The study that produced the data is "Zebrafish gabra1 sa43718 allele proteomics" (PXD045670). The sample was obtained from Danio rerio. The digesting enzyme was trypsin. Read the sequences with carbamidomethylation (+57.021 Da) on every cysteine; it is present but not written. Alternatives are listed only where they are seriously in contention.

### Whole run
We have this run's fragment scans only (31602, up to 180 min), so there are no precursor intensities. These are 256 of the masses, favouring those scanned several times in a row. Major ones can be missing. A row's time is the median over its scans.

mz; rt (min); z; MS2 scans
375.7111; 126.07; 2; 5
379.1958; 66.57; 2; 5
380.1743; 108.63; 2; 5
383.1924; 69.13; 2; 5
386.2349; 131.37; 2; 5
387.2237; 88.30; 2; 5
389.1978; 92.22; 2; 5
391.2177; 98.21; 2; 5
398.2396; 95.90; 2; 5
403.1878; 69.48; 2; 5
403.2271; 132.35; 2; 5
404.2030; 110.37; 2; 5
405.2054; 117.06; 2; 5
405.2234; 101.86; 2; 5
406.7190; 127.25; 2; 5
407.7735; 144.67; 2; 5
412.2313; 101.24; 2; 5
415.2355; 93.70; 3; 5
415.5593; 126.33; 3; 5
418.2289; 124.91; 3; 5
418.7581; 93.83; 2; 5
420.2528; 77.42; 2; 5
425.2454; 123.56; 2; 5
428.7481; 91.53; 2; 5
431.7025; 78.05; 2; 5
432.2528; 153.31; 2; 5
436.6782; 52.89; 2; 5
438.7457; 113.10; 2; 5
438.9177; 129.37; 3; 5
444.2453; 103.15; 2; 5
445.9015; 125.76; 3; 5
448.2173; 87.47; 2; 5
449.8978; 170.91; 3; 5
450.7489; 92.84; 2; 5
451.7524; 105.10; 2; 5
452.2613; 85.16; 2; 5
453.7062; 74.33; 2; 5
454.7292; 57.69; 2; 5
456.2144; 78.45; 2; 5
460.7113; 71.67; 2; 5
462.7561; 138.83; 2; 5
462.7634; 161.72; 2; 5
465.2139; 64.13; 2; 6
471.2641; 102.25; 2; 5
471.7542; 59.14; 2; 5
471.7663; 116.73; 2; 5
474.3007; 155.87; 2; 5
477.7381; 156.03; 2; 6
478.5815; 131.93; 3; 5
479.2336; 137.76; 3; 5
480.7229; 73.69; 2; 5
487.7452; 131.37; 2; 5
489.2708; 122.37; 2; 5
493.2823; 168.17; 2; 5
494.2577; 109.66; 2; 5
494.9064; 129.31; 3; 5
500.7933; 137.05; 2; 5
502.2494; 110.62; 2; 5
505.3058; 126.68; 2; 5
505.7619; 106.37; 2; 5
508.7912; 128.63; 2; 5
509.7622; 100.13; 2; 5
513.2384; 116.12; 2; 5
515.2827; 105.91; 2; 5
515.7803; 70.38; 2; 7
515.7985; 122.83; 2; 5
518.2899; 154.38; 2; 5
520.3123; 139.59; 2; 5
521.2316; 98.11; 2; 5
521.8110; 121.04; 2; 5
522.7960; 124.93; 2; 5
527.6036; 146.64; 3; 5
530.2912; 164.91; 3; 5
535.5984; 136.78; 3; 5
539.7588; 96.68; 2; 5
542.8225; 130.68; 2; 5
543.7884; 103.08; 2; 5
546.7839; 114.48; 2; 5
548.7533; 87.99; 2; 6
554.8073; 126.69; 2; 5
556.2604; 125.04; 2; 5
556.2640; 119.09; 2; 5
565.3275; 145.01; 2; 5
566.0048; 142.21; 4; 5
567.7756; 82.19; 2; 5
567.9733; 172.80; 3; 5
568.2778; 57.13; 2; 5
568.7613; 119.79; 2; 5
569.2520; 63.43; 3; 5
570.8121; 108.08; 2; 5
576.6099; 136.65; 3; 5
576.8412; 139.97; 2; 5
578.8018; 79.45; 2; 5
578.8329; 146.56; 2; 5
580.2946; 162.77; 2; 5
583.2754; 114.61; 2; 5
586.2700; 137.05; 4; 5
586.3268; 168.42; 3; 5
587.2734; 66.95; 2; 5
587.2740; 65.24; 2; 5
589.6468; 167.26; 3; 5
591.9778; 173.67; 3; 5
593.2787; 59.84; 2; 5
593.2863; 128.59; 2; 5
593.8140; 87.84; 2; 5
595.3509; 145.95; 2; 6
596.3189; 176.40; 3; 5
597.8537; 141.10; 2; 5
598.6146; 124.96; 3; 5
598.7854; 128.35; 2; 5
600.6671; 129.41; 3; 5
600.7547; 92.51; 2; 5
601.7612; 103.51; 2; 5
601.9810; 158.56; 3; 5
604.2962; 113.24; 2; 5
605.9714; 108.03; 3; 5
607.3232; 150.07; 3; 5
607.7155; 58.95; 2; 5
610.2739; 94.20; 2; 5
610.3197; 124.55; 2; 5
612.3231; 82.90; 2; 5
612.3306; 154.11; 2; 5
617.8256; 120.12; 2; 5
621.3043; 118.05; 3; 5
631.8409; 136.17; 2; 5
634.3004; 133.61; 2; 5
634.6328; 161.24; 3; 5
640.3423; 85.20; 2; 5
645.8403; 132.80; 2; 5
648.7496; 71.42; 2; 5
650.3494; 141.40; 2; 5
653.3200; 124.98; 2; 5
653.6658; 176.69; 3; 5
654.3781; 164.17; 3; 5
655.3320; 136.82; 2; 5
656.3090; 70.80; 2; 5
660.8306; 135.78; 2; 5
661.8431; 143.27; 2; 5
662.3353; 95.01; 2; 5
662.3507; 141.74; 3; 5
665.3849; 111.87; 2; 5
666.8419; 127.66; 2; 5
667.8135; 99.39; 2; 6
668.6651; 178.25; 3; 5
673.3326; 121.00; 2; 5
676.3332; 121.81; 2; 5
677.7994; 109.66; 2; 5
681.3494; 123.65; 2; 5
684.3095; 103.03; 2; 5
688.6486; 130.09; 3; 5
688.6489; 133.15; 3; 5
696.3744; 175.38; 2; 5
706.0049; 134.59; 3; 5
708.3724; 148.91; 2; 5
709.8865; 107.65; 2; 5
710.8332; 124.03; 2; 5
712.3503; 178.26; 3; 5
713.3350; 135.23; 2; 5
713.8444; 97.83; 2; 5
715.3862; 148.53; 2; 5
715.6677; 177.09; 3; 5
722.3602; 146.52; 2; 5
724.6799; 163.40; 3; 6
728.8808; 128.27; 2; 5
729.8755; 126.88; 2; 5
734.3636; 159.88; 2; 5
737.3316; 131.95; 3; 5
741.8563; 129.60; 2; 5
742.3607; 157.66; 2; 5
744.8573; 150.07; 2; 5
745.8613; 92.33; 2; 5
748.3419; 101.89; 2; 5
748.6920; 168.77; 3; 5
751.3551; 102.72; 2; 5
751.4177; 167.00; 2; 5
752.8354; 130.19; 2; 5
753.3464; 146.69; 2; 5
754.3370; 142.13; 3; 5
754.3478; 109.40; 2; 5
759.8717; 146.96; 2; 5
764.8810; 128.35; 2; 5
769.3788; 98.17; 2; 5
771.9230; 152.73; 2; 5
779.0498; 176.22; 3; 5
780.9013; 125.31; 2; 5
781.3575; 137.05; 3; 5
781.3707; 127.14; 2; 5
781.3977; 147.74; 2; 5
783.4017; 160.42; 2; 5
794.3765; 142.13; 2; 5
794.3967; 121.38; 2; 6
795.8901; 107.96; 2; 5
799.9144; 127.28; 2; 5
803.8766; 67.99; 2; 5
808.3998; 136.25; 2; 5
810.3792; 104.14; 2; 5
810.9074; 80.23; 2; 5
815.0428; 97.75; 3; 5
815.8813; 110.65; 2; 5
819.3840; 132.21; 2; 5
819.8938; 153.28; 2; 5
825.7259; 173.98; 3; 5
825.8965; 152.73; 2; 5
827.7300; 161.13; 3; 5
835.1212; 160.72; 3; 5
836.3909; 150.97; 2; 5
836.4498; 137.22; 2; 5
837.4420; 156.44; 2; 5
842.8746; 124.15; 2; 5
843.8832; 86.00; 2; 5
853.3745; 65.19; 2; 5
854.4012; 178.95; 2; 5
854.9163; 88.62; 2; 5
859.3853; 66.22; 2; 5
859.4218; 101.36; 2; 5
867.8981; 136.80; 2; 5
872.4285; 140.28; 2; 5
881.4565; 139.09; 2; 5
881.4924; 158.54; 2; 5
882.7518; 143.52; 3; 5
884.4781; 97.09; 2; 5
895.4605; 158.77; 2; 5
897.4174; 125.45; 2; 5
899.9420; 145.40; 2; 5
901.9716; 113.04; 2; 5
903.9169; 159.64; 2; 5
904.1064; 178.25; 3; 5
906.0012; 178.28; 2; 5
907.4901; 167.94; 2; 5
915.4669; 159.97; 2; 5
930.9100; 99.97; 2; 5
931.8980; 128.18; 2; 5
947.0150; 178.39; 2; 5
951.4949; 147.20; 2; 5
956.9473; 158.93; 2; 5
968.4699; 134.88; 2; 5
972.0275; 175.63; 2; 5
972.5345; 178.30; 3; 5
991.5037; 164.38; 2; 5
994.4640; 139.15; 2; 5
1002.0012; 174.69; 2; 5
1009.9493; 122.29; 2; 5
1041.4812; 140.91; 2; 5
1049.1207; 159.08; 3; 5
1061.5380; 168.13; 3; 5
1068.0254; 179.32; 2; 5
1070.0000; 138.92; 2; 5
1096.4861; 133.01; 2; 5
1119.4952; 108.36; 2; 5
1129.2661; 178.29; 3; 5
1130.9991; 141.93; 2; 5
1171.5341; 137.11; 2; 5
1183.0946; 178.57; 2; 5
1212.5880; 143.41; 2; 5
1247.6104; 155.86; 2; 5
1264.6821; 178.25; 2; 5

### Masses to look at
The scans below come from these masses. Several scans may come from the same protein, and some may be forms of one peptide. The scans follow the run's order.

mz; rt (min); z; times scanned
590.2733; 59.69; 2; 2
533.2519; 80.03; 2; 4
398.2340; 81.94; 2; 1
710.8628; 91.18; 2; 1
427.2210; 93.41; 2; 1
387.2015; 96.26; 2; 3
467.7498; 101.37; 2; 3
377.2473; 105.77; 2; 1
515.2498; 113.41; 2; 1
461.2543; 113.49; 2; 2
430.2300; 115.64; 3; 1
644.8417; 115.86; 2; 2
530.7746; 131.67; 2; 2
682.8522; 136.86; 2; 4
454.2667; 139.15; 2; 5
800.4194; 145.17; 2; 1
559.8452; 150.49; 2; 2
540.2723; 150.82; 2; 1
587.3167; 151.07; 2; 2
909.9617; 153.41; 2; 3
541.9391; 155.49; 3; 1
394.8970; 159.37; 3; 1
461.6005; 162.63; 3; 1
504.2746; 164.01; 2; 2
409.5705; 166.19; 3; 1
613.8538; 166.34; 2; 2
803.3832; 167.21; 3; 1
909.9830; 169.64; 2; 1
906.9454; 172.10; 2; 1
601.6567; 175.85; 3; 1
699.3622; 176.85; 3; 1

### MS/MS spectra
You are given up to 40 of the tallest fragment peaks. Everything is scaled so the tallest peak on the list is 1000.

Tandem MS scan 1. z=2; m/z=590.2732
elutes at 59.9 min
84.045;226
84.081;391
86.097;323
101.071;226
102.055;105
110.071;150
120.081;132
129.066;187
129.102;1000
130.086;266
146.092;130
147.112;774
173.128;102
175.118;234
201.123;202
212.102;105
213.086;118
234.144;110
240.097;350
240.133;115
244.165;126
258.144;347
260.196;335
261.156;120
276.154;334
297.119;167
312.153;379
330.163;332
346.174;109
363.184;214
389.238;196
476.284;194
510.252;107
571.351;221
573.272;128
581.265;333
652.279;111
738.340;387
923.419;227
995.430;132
Peak assignments:
84.045: imm. E-H2O
84.081: imm. K-NH3
101.071: a1
102.055: imm. E
120.081: imm. F
129.102: y1-H2O
130.086: y1-NH3
147.112: y1
240.097: b2-NH3
258.144: y2-H2O
276.154: y2
297.119: b3-NH3
363.184: y3
510.252: y4
581.265: precursor-H2O^2
652.279: b7-H2O
738.340: y7
923.419: y9
Interpretation: QQGQGGNFSEK (confident)
Protein: Non-POU domain-containing octamer-binding protein isoform X1 (nono, A0AC58JHG1)

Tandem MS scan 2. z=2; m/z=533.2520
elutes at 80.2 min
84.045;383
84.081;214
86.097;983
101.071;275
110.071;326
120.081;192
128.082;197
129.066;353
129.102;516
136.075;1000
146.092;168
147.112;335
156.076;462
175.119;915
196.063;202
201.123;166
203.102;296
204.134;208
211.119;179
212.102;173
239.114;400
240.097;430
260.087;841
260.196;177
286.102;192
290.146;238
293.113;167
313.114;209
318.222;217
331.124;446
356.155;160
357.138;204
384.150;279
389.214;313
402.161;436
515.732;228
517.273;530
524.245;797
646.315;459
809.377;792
Peak assignments:
84.045: imm. E-H2O
101.071: a1
136.075: imm. Y
175.119: y1
239.114: b2-H2O
240.097: b2-NH3
290.146: y2
293.113: int. YE
389.214: y3
517.273: y4
524.245: precursor-H2O^2
646.315: y5
809.377: y6
Interpretation: QQYEQVDR (confident)
Protein: Non-POU domain-containing octamer-binding protein isoform X1 (nono, A0AC58JHG1)

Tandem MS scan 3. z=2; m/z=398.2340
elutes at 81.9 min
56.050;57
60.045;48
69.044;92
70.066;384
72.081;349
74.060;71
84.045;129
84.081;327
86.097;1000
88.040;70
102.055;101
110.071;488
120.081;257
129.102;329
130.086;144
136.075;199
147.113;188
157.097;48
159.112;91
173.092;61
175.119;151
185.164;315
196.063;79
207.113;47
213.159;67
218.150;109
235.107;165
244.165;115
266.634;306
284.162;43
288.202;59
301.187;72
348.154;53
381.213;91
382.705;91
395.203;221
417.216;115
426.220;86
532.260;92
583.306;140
Peak assignments:
72.081: imm. V
74.060: imm. T
84.081: imm. K-NH3
86.097: imm. L/I
129.102: y1-H2O
130.086: y1-NH3
136.075: imm. Y
147.113: y1
185.164: a2
213.159: b2
218.150: y2
381.213: y3
583.306: y5
Interpretation: IVTTYAK (confident)
Protein: Vitellogenin 1 (vtg1, Q1LWN2)

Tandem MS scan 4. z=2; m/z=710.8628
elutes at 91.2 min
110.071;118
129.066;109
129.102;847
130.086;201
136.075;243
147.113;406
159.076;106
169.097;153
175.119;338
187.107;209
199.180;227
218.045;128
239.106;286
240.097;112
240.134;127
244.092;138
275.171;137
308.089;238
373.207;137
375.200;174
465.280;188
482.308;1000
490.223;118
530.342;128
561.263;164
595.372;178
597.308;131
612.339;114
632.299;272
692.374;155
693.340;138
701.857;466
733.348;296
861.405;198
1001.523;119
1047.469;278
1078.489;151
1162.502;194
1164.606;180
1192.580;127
Against scan 2, the neutral mass is about 355.22 Da heavier. Shifted by that mass: scan 2's y1 to 530.342 (y4 here), y5 to 1001.523 (y8 here), y6 to 1164.606 (y9 here).
Peak assignments:
129.102: y1-H2O
130.086: y1-NH3
136.075: imm. Y
147.113: y1
240.097: b2-NH3
530.342: y4
701.857: precursor-H2O^2
1001.523: y8
1047.469: b8
1164.606: y9
Interpretation: QQYEQVDRNIK (confident)
Protein: Non-POU domain-containing octamer-binding protein isoform X1 (nono, A0AC58JHG1)
Likely interfering peptide: VSADGEQTAADAER [z=2] - y1 175.119, b2 187.107, y3 375.200, y4 490.223, y5 561.263, y6 632.299, y7 733.348, y8 861.405, y11 1162.502

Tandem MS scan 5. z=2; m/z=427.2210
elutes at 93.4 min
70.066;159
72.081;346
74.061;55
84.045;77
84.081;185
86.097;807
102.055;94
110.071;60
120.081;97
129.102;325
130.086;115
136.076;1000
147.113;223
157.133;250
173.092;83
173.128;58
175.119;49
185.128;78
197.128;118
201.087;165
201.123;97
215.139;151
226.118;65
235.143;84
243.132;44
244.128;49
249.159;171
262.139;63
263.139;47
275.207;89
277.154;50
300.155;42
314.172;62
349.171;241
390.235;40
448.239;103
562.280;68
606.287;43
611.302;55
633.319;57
Peak assignments:
72.081: imm. V
84.045: imm. E-H2O
84.081: imm. K-NH3
86.097: imm. L/I
102.055: a1
129.102: y1-H2O
130.086: y1-NH3
136.076: imm. Y
147.113: y1
215.139: a2
235.143: int. YV-CO
243.132: b2
244.128: y2-H2O
249.159: int. LY-CO
262.139: y2
263.139: int. YV
277.154: int. LY
349.171: y3
448.239: y4
611.302: y5
Interpretation: ELYVSDK (confident)
Protein: Asparagine--tRNA ligase, cytoplasmic (nars1, A0A8N7TDX3)

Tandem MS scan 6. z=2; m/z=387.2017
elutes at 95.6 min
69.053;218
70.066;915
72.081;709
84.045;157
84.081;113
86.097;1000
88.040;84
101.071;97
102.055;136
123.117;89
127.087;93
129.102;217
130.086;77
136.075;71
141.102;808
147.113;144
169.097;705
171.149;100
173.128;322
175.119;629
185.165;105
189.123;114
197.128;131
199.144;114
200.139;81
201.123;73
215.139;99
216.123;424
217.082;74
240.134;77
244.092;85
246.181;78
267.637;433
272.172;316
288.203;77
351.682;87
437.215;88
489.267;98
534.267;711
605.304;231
Peak assignments:
70.066: imm. P
88.040: imm. D
141.102: a2
169.097: b2
175.119: y1
240.134: b3
267.637: y4^2
351.682: y6^2
437.215: y3
534.267: y4
605.304: y5
Interpretation: APAPFDR (confident)
Protein: Vitellogenin 1 (vtg1, Q1LWN2)

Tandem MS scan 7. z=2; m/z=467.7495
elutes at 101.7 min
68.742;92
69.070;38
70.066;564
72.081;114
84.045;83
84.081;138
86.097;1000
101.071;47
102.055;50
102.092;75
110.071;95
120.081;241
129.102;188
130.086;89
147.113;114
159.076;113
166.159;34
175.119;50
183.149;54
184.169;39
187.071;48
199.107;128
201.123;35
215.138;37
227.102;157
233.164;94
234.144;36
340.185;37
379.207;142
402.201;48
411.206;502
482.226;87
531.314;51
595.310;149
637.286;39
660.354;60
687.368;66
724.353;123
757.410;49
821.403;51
Peak assignments:
70.066: imm. P
84.045: imm. E-H2O
84.081: imm. K-NH3
86.097: imm. L/I
102.055: imm. E
129.102: y1-H2O
130.086: y1-NH3
147.113: y1
183.149: a2
199.107: int. PE-CO
215.138: int. IT
227.102: int. PE
234.144: y2
340.185: b3
379.207: y7-CH4SO^2
402.201: y7-H2O^2
411.206: y7^2
482.226: y4
531.314: y5-CH4SO
595.310: y5
660.354: y6-CH4SO
724.353: y6
757.410: y7-CH4SO
821.403: y7
Interpretation: IPEITM[+15.9949]SK (confident)
Protein: Vitellogenin 1 (vtg1, Q1LWN2)

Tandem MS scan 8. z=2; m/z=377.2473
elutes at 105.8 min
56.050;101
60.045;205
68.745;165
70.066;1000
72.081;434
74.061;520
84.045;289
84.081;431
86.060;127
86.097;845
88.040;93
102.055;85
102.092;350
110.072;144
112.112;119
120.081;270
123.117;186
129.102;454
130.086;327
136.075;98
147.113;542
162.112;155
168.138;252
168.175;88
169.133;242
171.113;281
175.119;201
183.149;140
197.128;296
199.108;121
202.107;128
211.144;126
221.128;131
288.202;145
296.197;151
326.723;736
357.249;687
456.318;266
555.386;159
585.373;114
Peak assignments:
70.066: imm. P
72.081: imm. V
74.061: a1
84.081: imm. K-NH3
86.097: imm. L/I
129.102: y1-H2O
130.086: y1-NH3
147.113: y1
169.133: int. PV-CO
171.113: a2
183.149: int. PI-CO
197.128: int. PV
199.108: b2
211.144: int. PI
296.197: int. PVV
326.723: y6^2
357.249: y3
456.318: y4
555.386: y5
Interpretation: TPVVPIK (confident)
Protein: Vitellogenin 1 (vtg1, Q1LWN2)

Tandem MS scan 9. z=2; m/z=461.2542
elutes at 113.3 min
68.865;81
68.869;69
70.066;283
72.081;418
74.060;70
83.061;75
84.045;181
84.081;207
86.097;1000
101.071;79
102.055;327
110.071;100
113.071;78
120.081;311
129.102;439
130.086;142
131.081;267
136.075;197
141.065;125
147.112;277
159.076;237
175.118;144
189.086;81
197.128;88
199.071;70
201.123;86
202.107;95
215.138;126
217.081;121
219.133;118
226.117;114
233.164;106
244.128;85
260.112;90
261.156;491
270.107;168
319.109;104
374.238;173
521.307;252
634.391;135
Peak assignments:
84.045: imm. E-H2O
84.081: imm. K-NH3
86.097: imm. L/I
102.055: imm. E
120.081: imm. F
129.102: y1-H2O
130.086: y1-NH3
131.081: a2
141.065: b2-H2O
147.112: y1
159.076: b2
189.086: int. SE-CO
199.071: int. SE-H2O
217.081: int. SE
244.128: y2-NH3
261.156: y2
270.107: b3-H2O
374.238: y3
521.307: y4
634.391: y5
Interpretation: ASEIFINK (confident)
Protein: Non-POU domain-containing octamer-binding protein isoform X1 (nono, A0AC58JHG1)

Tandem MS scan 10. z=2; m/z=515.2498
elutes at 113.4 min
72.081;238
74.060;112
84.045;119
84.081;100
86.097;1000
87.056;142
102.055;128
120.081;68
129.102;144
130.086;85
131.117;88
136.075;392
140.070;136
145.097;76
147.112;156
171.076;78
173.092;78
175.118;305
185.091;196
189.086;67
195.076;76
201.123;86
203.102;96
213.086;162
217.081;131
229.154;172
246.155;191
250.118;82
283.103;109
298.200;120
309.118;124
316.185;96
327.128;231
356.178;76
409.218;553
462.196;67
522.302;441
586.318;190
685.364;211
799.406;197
Peak assignments:
74.060: imm. T
84.045: imm. E-H2O
86.097: imm. L/I
87.056: imm. N
102.055: a1
136.075: imm. Y
175.118: y1
203.102: a2
213.086: b2-H2O
246.155: y2
327.128: b3-H2O
409.218: y3
522.302: y4
685.364: y5
799.406: y6
Interpretation: ETNYLYAR (probable)
Protein: Mimecan (ogna, Q5BLC1)

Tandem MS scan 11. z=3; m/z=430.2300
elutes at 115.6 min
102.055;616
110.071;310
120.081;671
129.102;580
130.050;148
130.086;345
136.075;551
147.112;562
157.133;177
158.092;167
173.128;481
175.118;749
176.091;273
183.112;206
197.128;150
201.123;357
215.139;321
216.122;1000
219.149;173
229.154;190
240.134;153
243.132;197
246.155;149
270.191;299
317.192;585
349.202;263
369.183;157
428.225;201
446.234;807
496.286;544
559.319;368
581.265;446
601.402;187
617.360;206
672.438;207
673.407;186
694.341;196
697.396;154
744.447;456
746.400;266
Peak assignments:
102.055: a1
158.092: y1-NH3
175.118: y1
240.134: b2-H2O
246.155: y2
317.192: y3
428.225: y4-H2O
446.234: y4
559.319: y5
Interpretation: EKLETELEAAR (confident)
Protein: Non-POU domain-containing octamer-binding protein isoform X1 (nono, A0AC58JHG1)

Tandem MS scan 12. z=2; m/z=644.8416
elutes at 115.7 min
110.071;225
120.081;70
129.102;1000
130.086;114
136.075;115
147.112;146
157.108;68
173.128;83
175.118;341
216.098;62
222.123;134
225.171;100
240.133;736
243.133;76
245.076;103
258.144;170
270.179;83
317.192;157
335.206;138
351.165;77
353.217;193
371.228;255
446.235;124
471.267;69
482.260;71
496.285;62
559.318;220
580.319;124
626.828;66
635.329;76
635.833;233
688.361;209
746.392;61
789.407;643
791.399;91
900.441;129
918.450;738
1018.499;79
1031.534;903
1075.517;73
The same neutral mass as scan 11, in a different charge state and at about the same time. Recurring here: scan 11's y1, y3, y4 and y5.
Peak assignments:
157.108: y1-H2O
175.118: y1
240.133: b2-H2O
243.133: int. LE
258.144: b2
317.192: y3
353.217: b3-H2O
371.228: b3
446.235: y4
482.260: b4-H2O
559.318: y5
580.319: y10^2
635.833: precursor-H2O^2
688.361: y6
789.407: y7
900.441: y8-H2O
918.450: y8
1031.534: y9
Interpretation: EKLETELEAAR (confident)
Protein: Non-POU domain-containing octamer-binding protein isoform X1 (nono, A0AC58JHG1)

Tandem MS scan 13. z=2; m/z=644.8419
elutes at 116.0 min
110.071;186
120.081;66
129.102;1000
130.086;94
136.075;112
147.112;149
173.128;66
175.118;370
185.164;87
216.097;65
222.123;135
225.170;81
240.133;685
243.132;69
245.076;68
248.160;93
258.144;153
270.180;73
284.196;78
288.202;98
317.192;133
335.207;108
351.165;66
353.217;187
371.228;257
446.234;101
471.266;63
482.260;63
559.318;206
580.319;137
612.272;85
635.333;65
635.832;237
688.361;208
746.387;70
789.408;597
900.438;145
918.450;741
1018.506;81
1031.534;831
The same precursor as scan 12 and at about the same time. Recurring here: that scan's y3, y4, y5, y6, y7, y8, y9 and y10^2.
Peak assignments:
175.118: y1
240.133: b2-H2O
243.132: int. LE
258.144: b2
317.192: y3
353.217: b3-H2O
371.228: b3
446.234: y4
482.260: b4-H2O
559.318: y5
580.319: y10^2
635.832: precursor-H2O^2
688.361: y6
789.408: y7
900.438: y8-H2O
918.450: y8
1031.534: y9
Interpretation: EKLETELEAAR (confident)
Protein: Non-POU domain-containing octamer-binding protein isoform X1 (nono, A0AC58JHG1)

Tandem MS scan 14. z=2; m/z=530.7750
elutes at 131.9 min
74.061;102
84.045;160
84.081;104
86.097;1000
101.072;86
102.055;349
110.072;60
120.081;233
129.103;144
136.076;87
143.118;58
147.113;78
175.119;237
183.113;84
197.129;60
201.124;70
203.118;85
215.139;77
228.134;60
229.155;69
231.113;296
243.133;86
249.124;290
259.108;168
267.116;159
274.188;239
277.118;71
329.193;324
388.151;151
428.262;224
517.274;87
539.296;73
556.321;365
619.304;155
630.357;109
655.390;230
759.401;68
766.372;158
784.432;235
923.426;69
Peak assignments:
84.045: imm. E-H2O
101.072: imm. Q
102.055: a1
120.081: imm. F
175.119: y1
228.134: int. VQ
249.124: a2
259.108: b2-H2O
277.118: b2
329.193: y3
388.151: b3-H2O
428.262: y4
539.296: y5-NH3
556.321: y5
655.390: y6
784.432: y7
Interpretation: EFEVQVGPR (confident)
Protein: Vitellogenin 1 (vtg1, Q1LWN2)

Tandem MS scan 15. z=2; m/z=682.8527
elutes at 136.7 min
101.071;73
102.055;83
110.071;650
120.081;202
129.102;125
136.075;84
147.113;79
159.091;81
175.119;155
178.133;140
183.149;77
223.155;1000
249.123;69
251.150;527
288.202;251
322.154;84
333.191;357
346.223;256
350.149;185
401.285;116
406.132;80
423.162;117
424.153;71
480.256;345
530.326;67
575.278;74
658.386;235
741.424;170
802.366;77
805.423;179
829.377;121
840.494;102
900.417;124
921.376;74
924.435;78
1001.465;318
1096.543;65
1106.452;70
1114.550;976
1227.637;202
Peak assignments:
110.071: imm. H
120.081: imm. F
136.075: imm. Y
175.119: y1
223.155: a2
251.150: b2
346.223: b3-H2O
480.256: y4
829.377: y7
900.417: y8
1001.465: y9
1096.543: y10-H2O
1114.550: y10
1227.637: y11
Interpretation: HILTAAYDTGFR (confident)
Protein: Vitellogenin 1 (vtg1, Q1LWN2)

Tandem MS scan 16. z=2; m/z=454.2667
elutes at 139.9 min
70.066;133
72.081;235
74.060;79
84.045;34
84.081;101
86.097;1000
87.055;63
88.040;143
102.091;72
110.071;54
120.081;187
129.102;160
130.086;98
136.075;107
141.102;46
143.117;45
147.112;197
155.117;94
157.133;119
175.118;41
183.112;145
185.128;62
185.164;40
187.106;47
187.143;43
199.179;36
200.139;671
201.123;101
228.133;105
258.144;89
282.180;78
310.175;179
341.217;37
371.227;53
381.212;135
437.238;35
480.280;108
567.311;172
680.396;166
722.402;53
Peak assignments: no assignments
Interpretation: no confident match

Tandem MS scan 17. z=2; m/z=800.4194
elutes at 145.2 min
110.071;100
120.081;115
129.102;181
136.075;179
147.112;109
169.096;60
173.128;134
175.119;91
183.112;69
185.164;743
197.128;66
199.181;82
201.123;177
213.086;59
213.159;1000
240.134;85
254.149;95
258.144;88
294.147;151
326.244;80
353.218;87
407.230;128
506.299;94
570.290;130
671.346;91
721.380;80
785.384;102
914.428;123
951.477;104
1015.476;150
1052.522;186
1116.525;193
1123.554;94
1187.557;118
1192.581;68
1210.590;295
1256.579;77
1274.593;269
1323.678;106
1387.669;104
Peak assignments:
129.102: y1-H2O
136.075: imm. Y
147.112: y1
173.128: int. IS-CO
183.112: int. IS-H2O
185.164: a2
201.123: int. IS
213.159: b2
294.147: y2
326.244: b3
407.230: y3
506.299: y4-CH4SO
570.290: y4
671.346: y5
785.384: y6
914.428: y7
951.477: y8-CH4SO
1015.476: y8
1052.522: y9-CH4SO
1116.525: y9
1123.554: y10-CH4SO
1187.557: y10
1210.590: y11-CH4SO
1256.579: y11-H2O
1274.593: y11
1323.678: y12-CH4SO
1387.669: y12
Interpretation: VLISATTENTYLM[+15.9949]K (confident)
Protein: Vitellogenin 1 (vtg1, Q1LWN2)

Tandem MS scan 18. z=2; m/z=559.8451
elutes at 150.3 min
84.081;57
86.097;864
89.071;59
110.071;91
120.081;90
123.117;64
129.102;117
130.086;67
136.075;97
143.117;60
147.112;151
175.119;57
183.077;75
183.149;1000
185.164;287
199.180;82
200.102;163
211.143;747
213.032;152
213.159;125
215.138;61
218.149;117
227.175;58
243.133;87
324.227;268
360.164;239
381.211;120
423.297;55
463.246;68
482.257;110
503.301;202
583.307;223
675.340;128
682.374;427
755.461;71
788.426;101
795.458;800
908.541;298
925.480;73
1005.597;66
Against scan 3, this peptide measures about 323.22 Da heavier. Shared peaks include scan 3's y1, y2, y3 and y5.
Peak assignments:
84.081: imm. K-NH3
86.097: imm. L/I
129.102: y1-H2O
130.086: y1-NH3
136.075: imm. Y
147.112: y1
183.149: a2
185.164: int. IV-CO
199.180: int. II-CO
211.143: b2
213.159: int. IV
218.149: y2
227.175: int. II
324.227: b3
381.211: y3
423.297: int. PIIV
482.257: y4
503.301: y9^2
583.307: y5
682.374: y6
795.458: y7
908.541: y8
1005.597: y9
Interpretation: LPIIVTTYAK (confident)
Protein: Vitellogenin 1 (vtg1, Q1LWN2)

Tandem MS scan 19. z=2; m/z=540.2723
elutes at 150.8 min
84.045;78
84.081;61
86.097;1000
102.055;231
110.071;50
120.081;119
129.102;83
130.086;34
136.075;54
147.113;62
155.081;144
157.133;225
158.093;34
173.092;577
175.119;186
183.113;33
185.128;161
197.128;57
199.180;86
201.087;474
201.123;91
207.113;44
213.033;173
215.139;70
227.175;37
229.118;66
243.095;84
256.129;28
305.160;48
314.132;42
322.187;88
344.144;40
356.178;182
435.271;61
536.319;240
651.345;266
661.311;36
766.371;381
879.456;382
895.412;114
Peak assignments:
84.045: imm. E-H2O
86.097: imm. L/I
102.055: imm. E
120.081: imm. F
158.093: y1-NH3
173.092: a2
175.119: y1
197.128: int. TI-H2O
201.087: b2
201.123: int. LD-CO
215.139: int. TI
229.118: int. LD
305.160: y2-NH3
322.187: y2
344.144: int. LDD
435.271: y3
536.319: y4
651.345: y5
766.371: y6
879.456: y7
Interpretation: AELDDTIFR (confident)
Protein: Non-POU domain-containing octamer-binding protein isoform X1 (nono, A0AC58JHG1)

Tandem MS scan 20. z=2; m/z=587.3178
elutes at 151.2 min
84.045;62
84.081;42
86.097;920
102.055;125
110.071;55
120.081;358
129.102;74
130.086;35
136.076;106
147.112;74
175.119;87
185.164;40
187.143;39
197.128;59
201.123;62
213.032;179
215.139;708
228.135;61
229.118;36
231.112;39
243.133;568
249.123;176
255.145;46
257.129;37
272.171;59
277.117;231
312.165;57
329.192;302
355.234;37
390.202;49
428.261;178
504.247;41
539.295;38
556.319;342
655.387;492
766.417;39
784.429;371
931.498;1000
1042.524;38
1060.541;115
Against scan 14, the neutral mass is about 113.09 Da heavier. Shared peaks include scan 14's y1, y3, y4, y5, y6 and y7. Shifted by that mass: scan 14's b2 to 390.202 (b3 here).
Peak assignments:
84.045: imm. E-H2O
86.097: imm. L/I
102.055: imm. E
120.081: imm. F
175.119: y1
201.123: int. EV-CO
215.139: a2
228.135: int. VQ
229.118: int. EV
243.133: b2
249.123: int. EF-CO
255.145: y2-NH3
272.171: y2
277.117: int. EF
312.165: y3-NH3
329.192: y3
390.202: b3
428.261: y4
504.247: int. FEVQ
539.295: y5-NH3
556.319: y5
655.387: y6
766.417: y7-H2O
784.429: y7
931.498: y8
1042.524: y9-H2O
1060.541: y9
Interpretation: LEFEVQVGPR (confident)
Protein: Vitellogenin 1 (vtg1, Q1LWN2)

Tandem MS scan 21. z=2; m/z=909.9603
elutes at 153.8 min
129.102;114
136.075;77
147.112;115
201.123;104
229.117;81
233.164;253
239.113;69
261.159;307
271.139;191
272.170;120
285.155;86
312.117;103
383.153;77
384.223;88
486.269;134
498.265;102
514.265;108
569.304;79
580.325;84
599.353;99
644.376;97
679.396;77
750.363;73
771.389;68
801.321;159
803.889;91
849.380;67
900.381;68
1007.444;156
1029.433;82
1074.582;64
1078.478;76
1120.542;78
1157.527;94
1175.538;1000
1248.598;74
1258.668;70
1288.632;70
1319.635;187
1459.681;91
Peak assignments:
129.102: y1-H2O
147.112: y1
201.123: int. VE-CO
229.117: int. VE
233.164: a2
261.159: b2
271.139: int. VGN
285.155: int. GNL
384.223: int. VGNL
514.265: b5-NH3
644.376: b6
849.380: y7
1007.444: y9
1078.478: y10
1157.527: y11-H2O
1175.538: y11
1288.632: y12
1459.681: y14
Interpretation: LFVGNLPAGTTEEDVEK (confident)
Protein: Non-POU domain-containing octamer-binding protein isoform X1 (nono, A0AC58JHG1)

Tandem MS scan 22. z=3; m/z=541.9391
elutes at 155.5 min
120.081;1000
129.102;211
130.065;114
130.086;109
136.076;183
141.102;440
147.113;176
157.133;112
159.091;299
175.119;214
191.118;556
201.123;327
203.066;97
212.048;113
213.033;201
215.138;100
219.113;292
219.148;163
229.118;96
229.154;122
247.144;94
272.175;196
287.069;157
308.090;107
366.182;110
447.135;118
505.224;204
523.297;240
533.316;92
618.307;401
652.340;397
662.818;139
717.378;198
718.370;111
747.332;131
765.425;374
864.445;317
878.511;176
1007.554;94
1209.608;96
Peak assignments:
136.076: imm. Y
159.091: imm. W
175.119: y1
272.175: a2
447.135: int. DSDE
523.297: y4
652.340: y5
662.818: y11^2
765.425: y6
878.511: y7
1007.554: y8
1209.608: y10
Interpretation: IWDSDELLEGYKR (confident)
Protein: Asparagine--tRNA ligase, cytoplasmic (nars1, A0A8N7TDX3)
Likely interfering peptide: AFFVIDQDK [z=2] - y1 147.113, b2 219.113, b3 366.182, y4 505.224, y5 618.307, y6 717.378, y7 864.445

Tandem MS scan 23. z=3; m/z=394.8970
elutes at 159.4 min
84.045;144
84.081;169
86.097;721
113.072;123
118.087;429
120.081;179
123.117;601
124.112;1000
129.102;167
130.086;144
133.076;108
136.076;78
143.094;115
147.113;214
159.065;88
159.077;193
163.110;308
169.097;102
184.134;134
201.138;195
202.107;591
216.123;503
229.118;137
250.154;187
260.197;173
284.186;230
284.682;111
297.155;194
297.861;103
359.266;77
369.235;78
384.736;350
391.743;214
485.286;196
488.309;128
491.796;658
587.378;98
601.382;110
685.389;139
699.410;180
Peak assignments:
84.045: imm. E-H2O
84.081: imm. K-NH3
86.097: imm. L/I
129.102: y1-H2O
130.086: y1-NH3
147.113: y1
159.077: a2
260.197: y2
359.266: y3
488.309: y4
587.378: y5
Interpretation: DAPAQIVEVLK (confident)
Protein: Vitellogenin 1 (vtg1, Q1LWN2)

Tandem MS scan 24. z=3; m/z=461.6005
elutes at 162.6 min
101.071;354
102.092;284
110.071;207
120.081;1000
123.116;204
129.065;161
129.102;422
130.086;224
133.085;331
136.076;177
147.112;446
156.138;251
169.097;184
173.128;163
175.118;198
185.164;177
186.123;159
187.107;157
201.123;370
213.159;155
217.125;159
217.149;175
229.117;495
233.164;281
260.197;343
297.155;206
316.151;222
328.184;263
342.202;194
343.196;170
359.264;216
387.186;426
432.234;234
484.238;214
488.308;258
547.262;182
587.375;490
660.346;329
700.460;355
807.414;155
Relative to scan 23, this peptide measures about 200.11 Da heavier. Shared peaks include that scan's y1, y2, y3, y4 and y5.
Peak assignments:
101.071: imm. Q
129.102: y1-H2O
130.086: y1-NH3
147.112: y1
173.128: a2
201.123: b2
260.197: y2
297.155: int. PAQ
316.151: b3
328.184: int. VEV
342.202: int. IVE
359.264: y3
387.186: b4
484.238: b5
488.308: y4
587.375: y5
700.460: y6
Interpretation: ISDAPAQIVEVLK (confident)
Protein: Vitellogenin 1 (vtg1, Q1LWN2)

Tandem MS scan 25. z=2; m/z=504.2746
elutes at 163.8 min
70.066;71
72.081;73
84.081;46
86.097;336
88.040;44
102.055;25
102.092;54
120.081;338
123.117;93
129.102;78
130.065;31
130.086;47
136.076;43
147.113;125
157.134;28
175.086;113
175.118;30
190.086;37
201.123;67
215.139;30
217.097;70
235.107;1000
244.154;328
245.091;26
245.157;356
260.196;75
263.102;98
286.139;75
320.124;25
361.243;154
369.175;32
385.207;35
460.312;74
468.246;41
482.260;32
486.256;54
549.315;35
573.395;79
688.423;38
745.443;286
Peak assignments:
72.081: imm. V
84.081: imm. K-NH3
86.097: imm. L/I
88.040: a1
120.081: imm. F
129.102: y1-H2O
130.086: y1-NH3
147.113: y1
201.123: int. VT
215.139: int. TL
235.107: a2
245.091: b2-H2O
260.196: y2
263.102: b2
286.139: int. GDI
320.124: b3
361.243: y3
385.207: int. GDIV
460.312: y4
573.395: y5
688.423: y6
745.443: y7
Interpretation: DFGDIVTLK (confident)
Protein: Mimecan (ogna, Q5BLC1)

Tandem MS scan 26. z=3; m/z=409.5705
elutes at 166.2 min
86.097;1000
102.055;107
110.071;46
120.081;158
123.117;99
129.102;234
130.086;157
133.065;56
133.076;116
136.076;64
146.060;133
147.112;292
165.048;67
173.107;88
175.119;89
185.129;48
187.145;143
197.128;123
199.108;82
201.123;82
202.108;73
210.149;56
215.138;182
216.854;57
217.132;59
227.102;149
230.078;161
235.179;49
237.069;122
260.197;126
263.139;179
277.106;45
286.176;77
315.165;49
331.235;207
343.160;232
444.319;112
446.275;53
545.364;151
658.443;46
Peak assignments:
86.097: imm. L/I
102.055: imm. E
129.102: y1-H2O
130.086: y1-NH3
147.112: y1
185.129: int. LA
187.145: int. IT-CO
197.128: int. IT-H2O
199.108: int. PE-CO
215.138: int. IT
227.102: int. PE
230.078: b2
260.197: y2
286.176: int. TLA
315.165: a3
331.235: y3
343.160: b3
444.319: y4
545.364: y5
658.443: y6
Interpretation: NDIPEITLALK (confident)
Protein: Vitellogenin 1 (vtg1, Q1LWN2)

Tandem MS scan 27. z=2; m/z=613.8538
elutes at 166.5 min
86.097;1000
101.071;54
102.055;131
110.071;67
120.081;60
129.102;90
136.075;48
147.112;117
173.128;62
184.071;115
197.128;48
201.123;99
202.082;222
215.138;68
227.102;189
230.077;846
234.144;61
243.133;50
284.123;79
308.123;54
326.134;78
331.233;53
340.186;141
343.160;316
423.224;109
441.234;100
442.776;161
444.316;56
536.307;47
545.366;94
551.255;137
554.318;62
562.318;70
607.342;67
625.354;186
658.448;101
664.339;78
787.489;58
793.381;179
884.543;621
The same neutral mass as scan 26, at another charge and at about the same time. The peaks in common include that scan's b2, b3, y1, y3, y4, y5 and y6.
Peak assignments:
86.097: imm. L/I
102.055: imm. E
129.102: y1-H2O
147.112: y1
197.128: int. IT-H2O
202.082: a2
215.138: int. IT
227.102: int. PE
230.077: b2
243.133: int. EI
326.134: b3-NH3
331.233: y3
340.186: int. IPE
343.160: b3
441.234: int. PEIT
442.776: y8^2
444.316: y4
545.366: y5
554.318: int. PEITL
625.354: int. PEITLA
658.448: y6
787.489: y7
884.543: y8
Interpretation: NDIPEITLALK (confident)
Protein: Vitellogenin 1 (vtg1, Q1LWN2)

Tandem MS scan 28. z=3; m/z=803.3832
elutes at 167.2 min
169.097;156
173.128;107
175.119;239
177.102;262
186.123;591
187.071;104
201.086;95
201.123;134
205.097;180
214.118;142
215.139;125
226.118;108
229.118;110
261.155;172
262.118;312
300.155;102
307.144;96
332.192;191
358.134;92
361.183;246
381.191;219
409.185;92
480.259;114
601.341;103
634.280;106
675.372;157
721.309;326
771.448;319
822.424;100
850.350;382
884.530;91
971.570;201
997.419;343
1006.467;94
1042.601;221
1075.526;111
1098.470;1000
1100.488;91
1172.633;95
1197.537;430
Peak assignments:
186.123: a2
214.118: b2
261.155: y2
332.192: y3
Interpretation: NVNNELHFFENNNFETIANK (probable)
Protein: Eukaryotic translation initiation factor 2A (eif2a, Q4QRJ7)

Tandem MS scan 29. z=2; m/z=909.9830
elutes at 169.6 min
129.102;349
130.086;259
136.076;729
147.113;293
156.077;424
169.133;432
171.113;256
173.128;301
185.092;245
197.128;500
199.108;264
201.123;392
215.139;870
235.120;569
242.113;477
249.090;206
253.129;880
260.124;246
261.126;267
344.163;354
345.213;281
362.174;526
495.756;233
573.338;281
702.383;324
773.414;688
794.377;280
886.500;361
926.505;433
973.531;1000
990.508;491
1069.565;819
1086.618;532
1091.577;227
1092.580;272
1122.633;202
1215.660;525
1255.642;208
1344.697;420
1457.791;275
Peak assignments:
129.102: y1-H2O
130.086: y1-NH3
147.113: y1
197.128: b2-H2O
201.123: y2-NH3
215.139: b2
249.090: int. TM[+15.9949]
261.126: int. M[+15.9949]L
344.163: b3-H2O
362.174: b3
573.338: y5
702.383: y6
773.414: y7
886.500: y8
973.531: y9
1086.618: y10
1215.660: y11
1344.697: y12
1457.791: y13
Interpretation: LTM[+15.9949]LEELSLAENQLAK (confident)
Protein: Mimecan (ogna, Q5BLC1)

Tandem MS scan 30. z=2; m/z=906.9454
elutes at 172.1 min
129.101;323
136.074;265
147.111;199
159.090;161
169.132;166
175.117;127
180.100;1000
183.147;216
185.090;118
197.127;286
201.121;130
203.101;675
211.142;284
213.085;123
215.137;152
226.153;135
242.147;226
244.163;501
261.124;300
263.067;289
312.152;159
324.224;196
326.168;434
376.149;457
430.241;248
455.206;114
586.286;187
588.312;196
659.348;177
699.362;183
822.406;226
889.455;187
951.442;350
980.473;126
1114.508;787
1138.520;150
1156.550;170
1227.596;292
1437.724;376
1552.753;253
Peak assignments:
129.101: y1-H2O
136.074: imm. Y
147.111: y1
159.090: imm. W
183.147: int. PL-CO
185.090: int. DP-CO
197.127: b2-CH4SO
211.142: int. PL
213.085: int. DP
226.153: y2-H2O
244.163: y2
261.124: b2
263.067: int. M[+15.9949]D
312.152: b3-CH4SO
324.224: int. PLL
326.168: int. DPL
376.149: b3
430.241: y3
586.286: b5
588.312: y5
659.348: y6
699.362: b6
822.406: y7
951.442: y8
1114.508: y9
1227.596: y10
1437.724: y12
1552.753: y13
Interpretation: LM[+15.9949]DPLLYEYAGTWPK (confident)
Protein: Vitellogenin 1 (vtg1, Q1LWN2)

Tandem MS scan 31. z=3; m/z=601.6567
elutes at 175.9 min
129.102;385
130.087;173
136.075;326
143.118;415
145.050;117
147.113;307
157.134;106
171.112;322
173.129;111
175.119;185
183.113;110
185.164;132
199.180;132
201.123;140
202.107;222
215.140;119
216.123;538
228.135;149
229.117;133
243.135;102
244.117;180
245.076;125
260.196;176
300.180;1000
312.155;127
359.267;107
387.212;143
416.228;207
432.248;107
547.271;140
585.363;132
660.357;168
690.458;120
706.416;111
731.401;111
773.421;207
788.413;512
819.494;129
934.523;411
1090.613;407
Relative to scan 29, the neutral mass is about 16.00 Da lighter. The peaks in common include scan 29's b2, y1 and y7.
Peak assignments:
129.102: y1-H2O
130.087: y1-NH3
147.113: y1
201.123: y2-NH3
215.140: b2
387.212: y7^2
773.421: y7
Interpretation: LTMLEELSLAENQLAK (possible)
Protein: Mimecan (ogna, Q5BLC1), if the peptide is right
Likely interfering peptide: IGVDEFALLVK [z=2] - b2 171.112, y3 359.267, y6 690.458, y7 819.494, y8 934.523, y10 1090.613

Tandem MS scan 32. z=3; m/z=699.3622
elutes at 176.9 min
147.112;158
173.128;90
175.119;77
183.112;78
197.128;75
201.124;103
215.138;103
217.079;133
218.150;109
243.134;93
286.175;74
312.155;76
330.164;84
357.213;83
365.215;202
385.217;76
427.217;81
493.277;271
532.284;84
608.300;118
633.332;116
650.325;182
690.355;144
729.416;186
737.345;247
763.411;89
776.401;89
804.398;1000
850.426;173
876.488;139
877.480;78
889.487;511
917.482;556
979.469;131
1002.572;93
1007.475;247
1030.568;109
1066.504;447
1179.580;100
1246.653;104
Peak assignments:
147.112: y1
183.112: y3^2
201.124: y2-NH3
215.138: int. EI-CO
218.150: y2
243.134: int. EI
312.155: int. ISE-H2O
330.164: int. ISE
365.215: y3
385.217: b3
493.277: y5
532.284: b4
608.300: y6
633.332: b5
690.355: b6
737.345: y7
776.401: a7
804.398: b7
850.426: y8
889.487: a8
917.482: b8
979.469: y9
1002.572: a9
1030.568: b9
1066.504: y10
1179.580: y11
1246.653: b11
Interpretation: RIDFTGNIISEIEDGAFAK (confident)
Protein: Mimecan (ogna, Q5BLC1)

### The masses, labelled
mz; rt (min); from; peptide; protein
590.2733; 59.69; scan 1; QQGQGGNFSEK; nono
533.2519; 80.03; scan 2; QQYEQVDR; nono
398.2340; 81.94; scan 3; IVTTYAK; vtg1
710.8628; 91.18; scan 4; QQYEQVDRNIK; nono
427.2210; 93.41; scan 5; ELYVSDK; nars1
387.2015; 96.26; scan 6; APAPFDR; vtg1
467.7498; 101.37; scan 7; IPEITM[+15.9949]SK; vtg1
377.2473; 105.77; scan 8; TPVVPIK; vtg1
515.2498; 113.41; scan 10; ETNYLYAR; ogna
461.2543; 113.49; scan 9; ASEIFINK; nono
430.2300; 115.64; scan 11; EKLETELEAAR; nono
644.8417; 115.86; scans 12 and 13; EKLETELEAAR; nono
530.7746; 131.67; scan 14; EFEVQVGPR; vtg1
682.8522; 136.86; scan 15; HILTAAYDTGFR; vtg1
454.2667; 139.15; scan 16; unknown; -
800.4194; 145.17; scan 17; VLISATTENTYLM[+15.9949]K; vtg1
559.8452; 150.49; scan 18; LPIIVTTYAK; vtg1
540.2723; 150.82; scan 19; AELDDTIFR; nono
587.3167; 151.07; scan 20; LEFEVQVGPR; vtg1
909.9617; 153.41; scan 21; LFVGNLPAGTTEEDVEK; nono
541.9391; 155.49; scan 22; IWDSDELLEGYKR; nars1
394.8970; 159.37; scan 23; DAPAQIVEVLK; vtg1
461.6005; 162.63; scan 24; ISDAPAQIVEVLK; vtg1
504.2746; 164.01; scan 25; DFGDIVTLK; ogna
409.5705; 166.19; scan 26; NDIPEITLALK; vtg1
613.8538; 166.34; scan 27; NDIPEITLALK; vtg1
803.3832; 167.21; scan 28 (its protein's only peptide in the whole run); NVNNELHFFENNNFETIANK; eif2a (rests on one peptide)
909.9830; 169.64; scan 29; LTM[+15.9949]LEELSLAENQLAK; ogna
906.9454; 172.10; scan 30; LM[+15.9949]DPLLYEYAGTWPK; vtg1
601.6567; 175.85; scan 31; LTMLEELSLAENQLAK (uncertain); ogna, if the peptide is right
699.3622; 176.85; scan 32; RIDFTGNIISEIEDGAFAK; ogna

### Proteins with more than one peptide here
- Scans 1, 2, 4, 9, 11, 12, 13, 19 and 21: 7 peptides of Non-POU domain-containing octamer-binding protein isoform X1 (nono, A0AC58JHG1). These scans cover residues 74-90, 98-105, 125-133, 278-288, 292-302 and 364-374 of its 441 residues.
- Scans 3, 6, 7, 8, 14, 15, 17, 18, 20, 23, 24, 26, 27 and 30: 13 peptides of Vitellogenin 1 (vtg1, Q1LWN2). These scans cover residues 58-86, 270-276, 303-315, 472-482, 962-968, 1022-1031, 1265-1274, 1279-1290 and 1319-1326 of its 1362 residues.
- Scans 5 and 22: 2 peptides of Asparagine--tRNA ligase, cytoplasmic (nars1, A0A8N7TDX3). These scans cover residues 60-66 and 534-546 of its 603 residues.
- Scans 10, 25, 29 and 32: 4 peptides of Mimecan (ogna, Q5BLC1). These scans cover residues 115-122 and 133-176 of its 292 residues. Scan 31 may belong here too.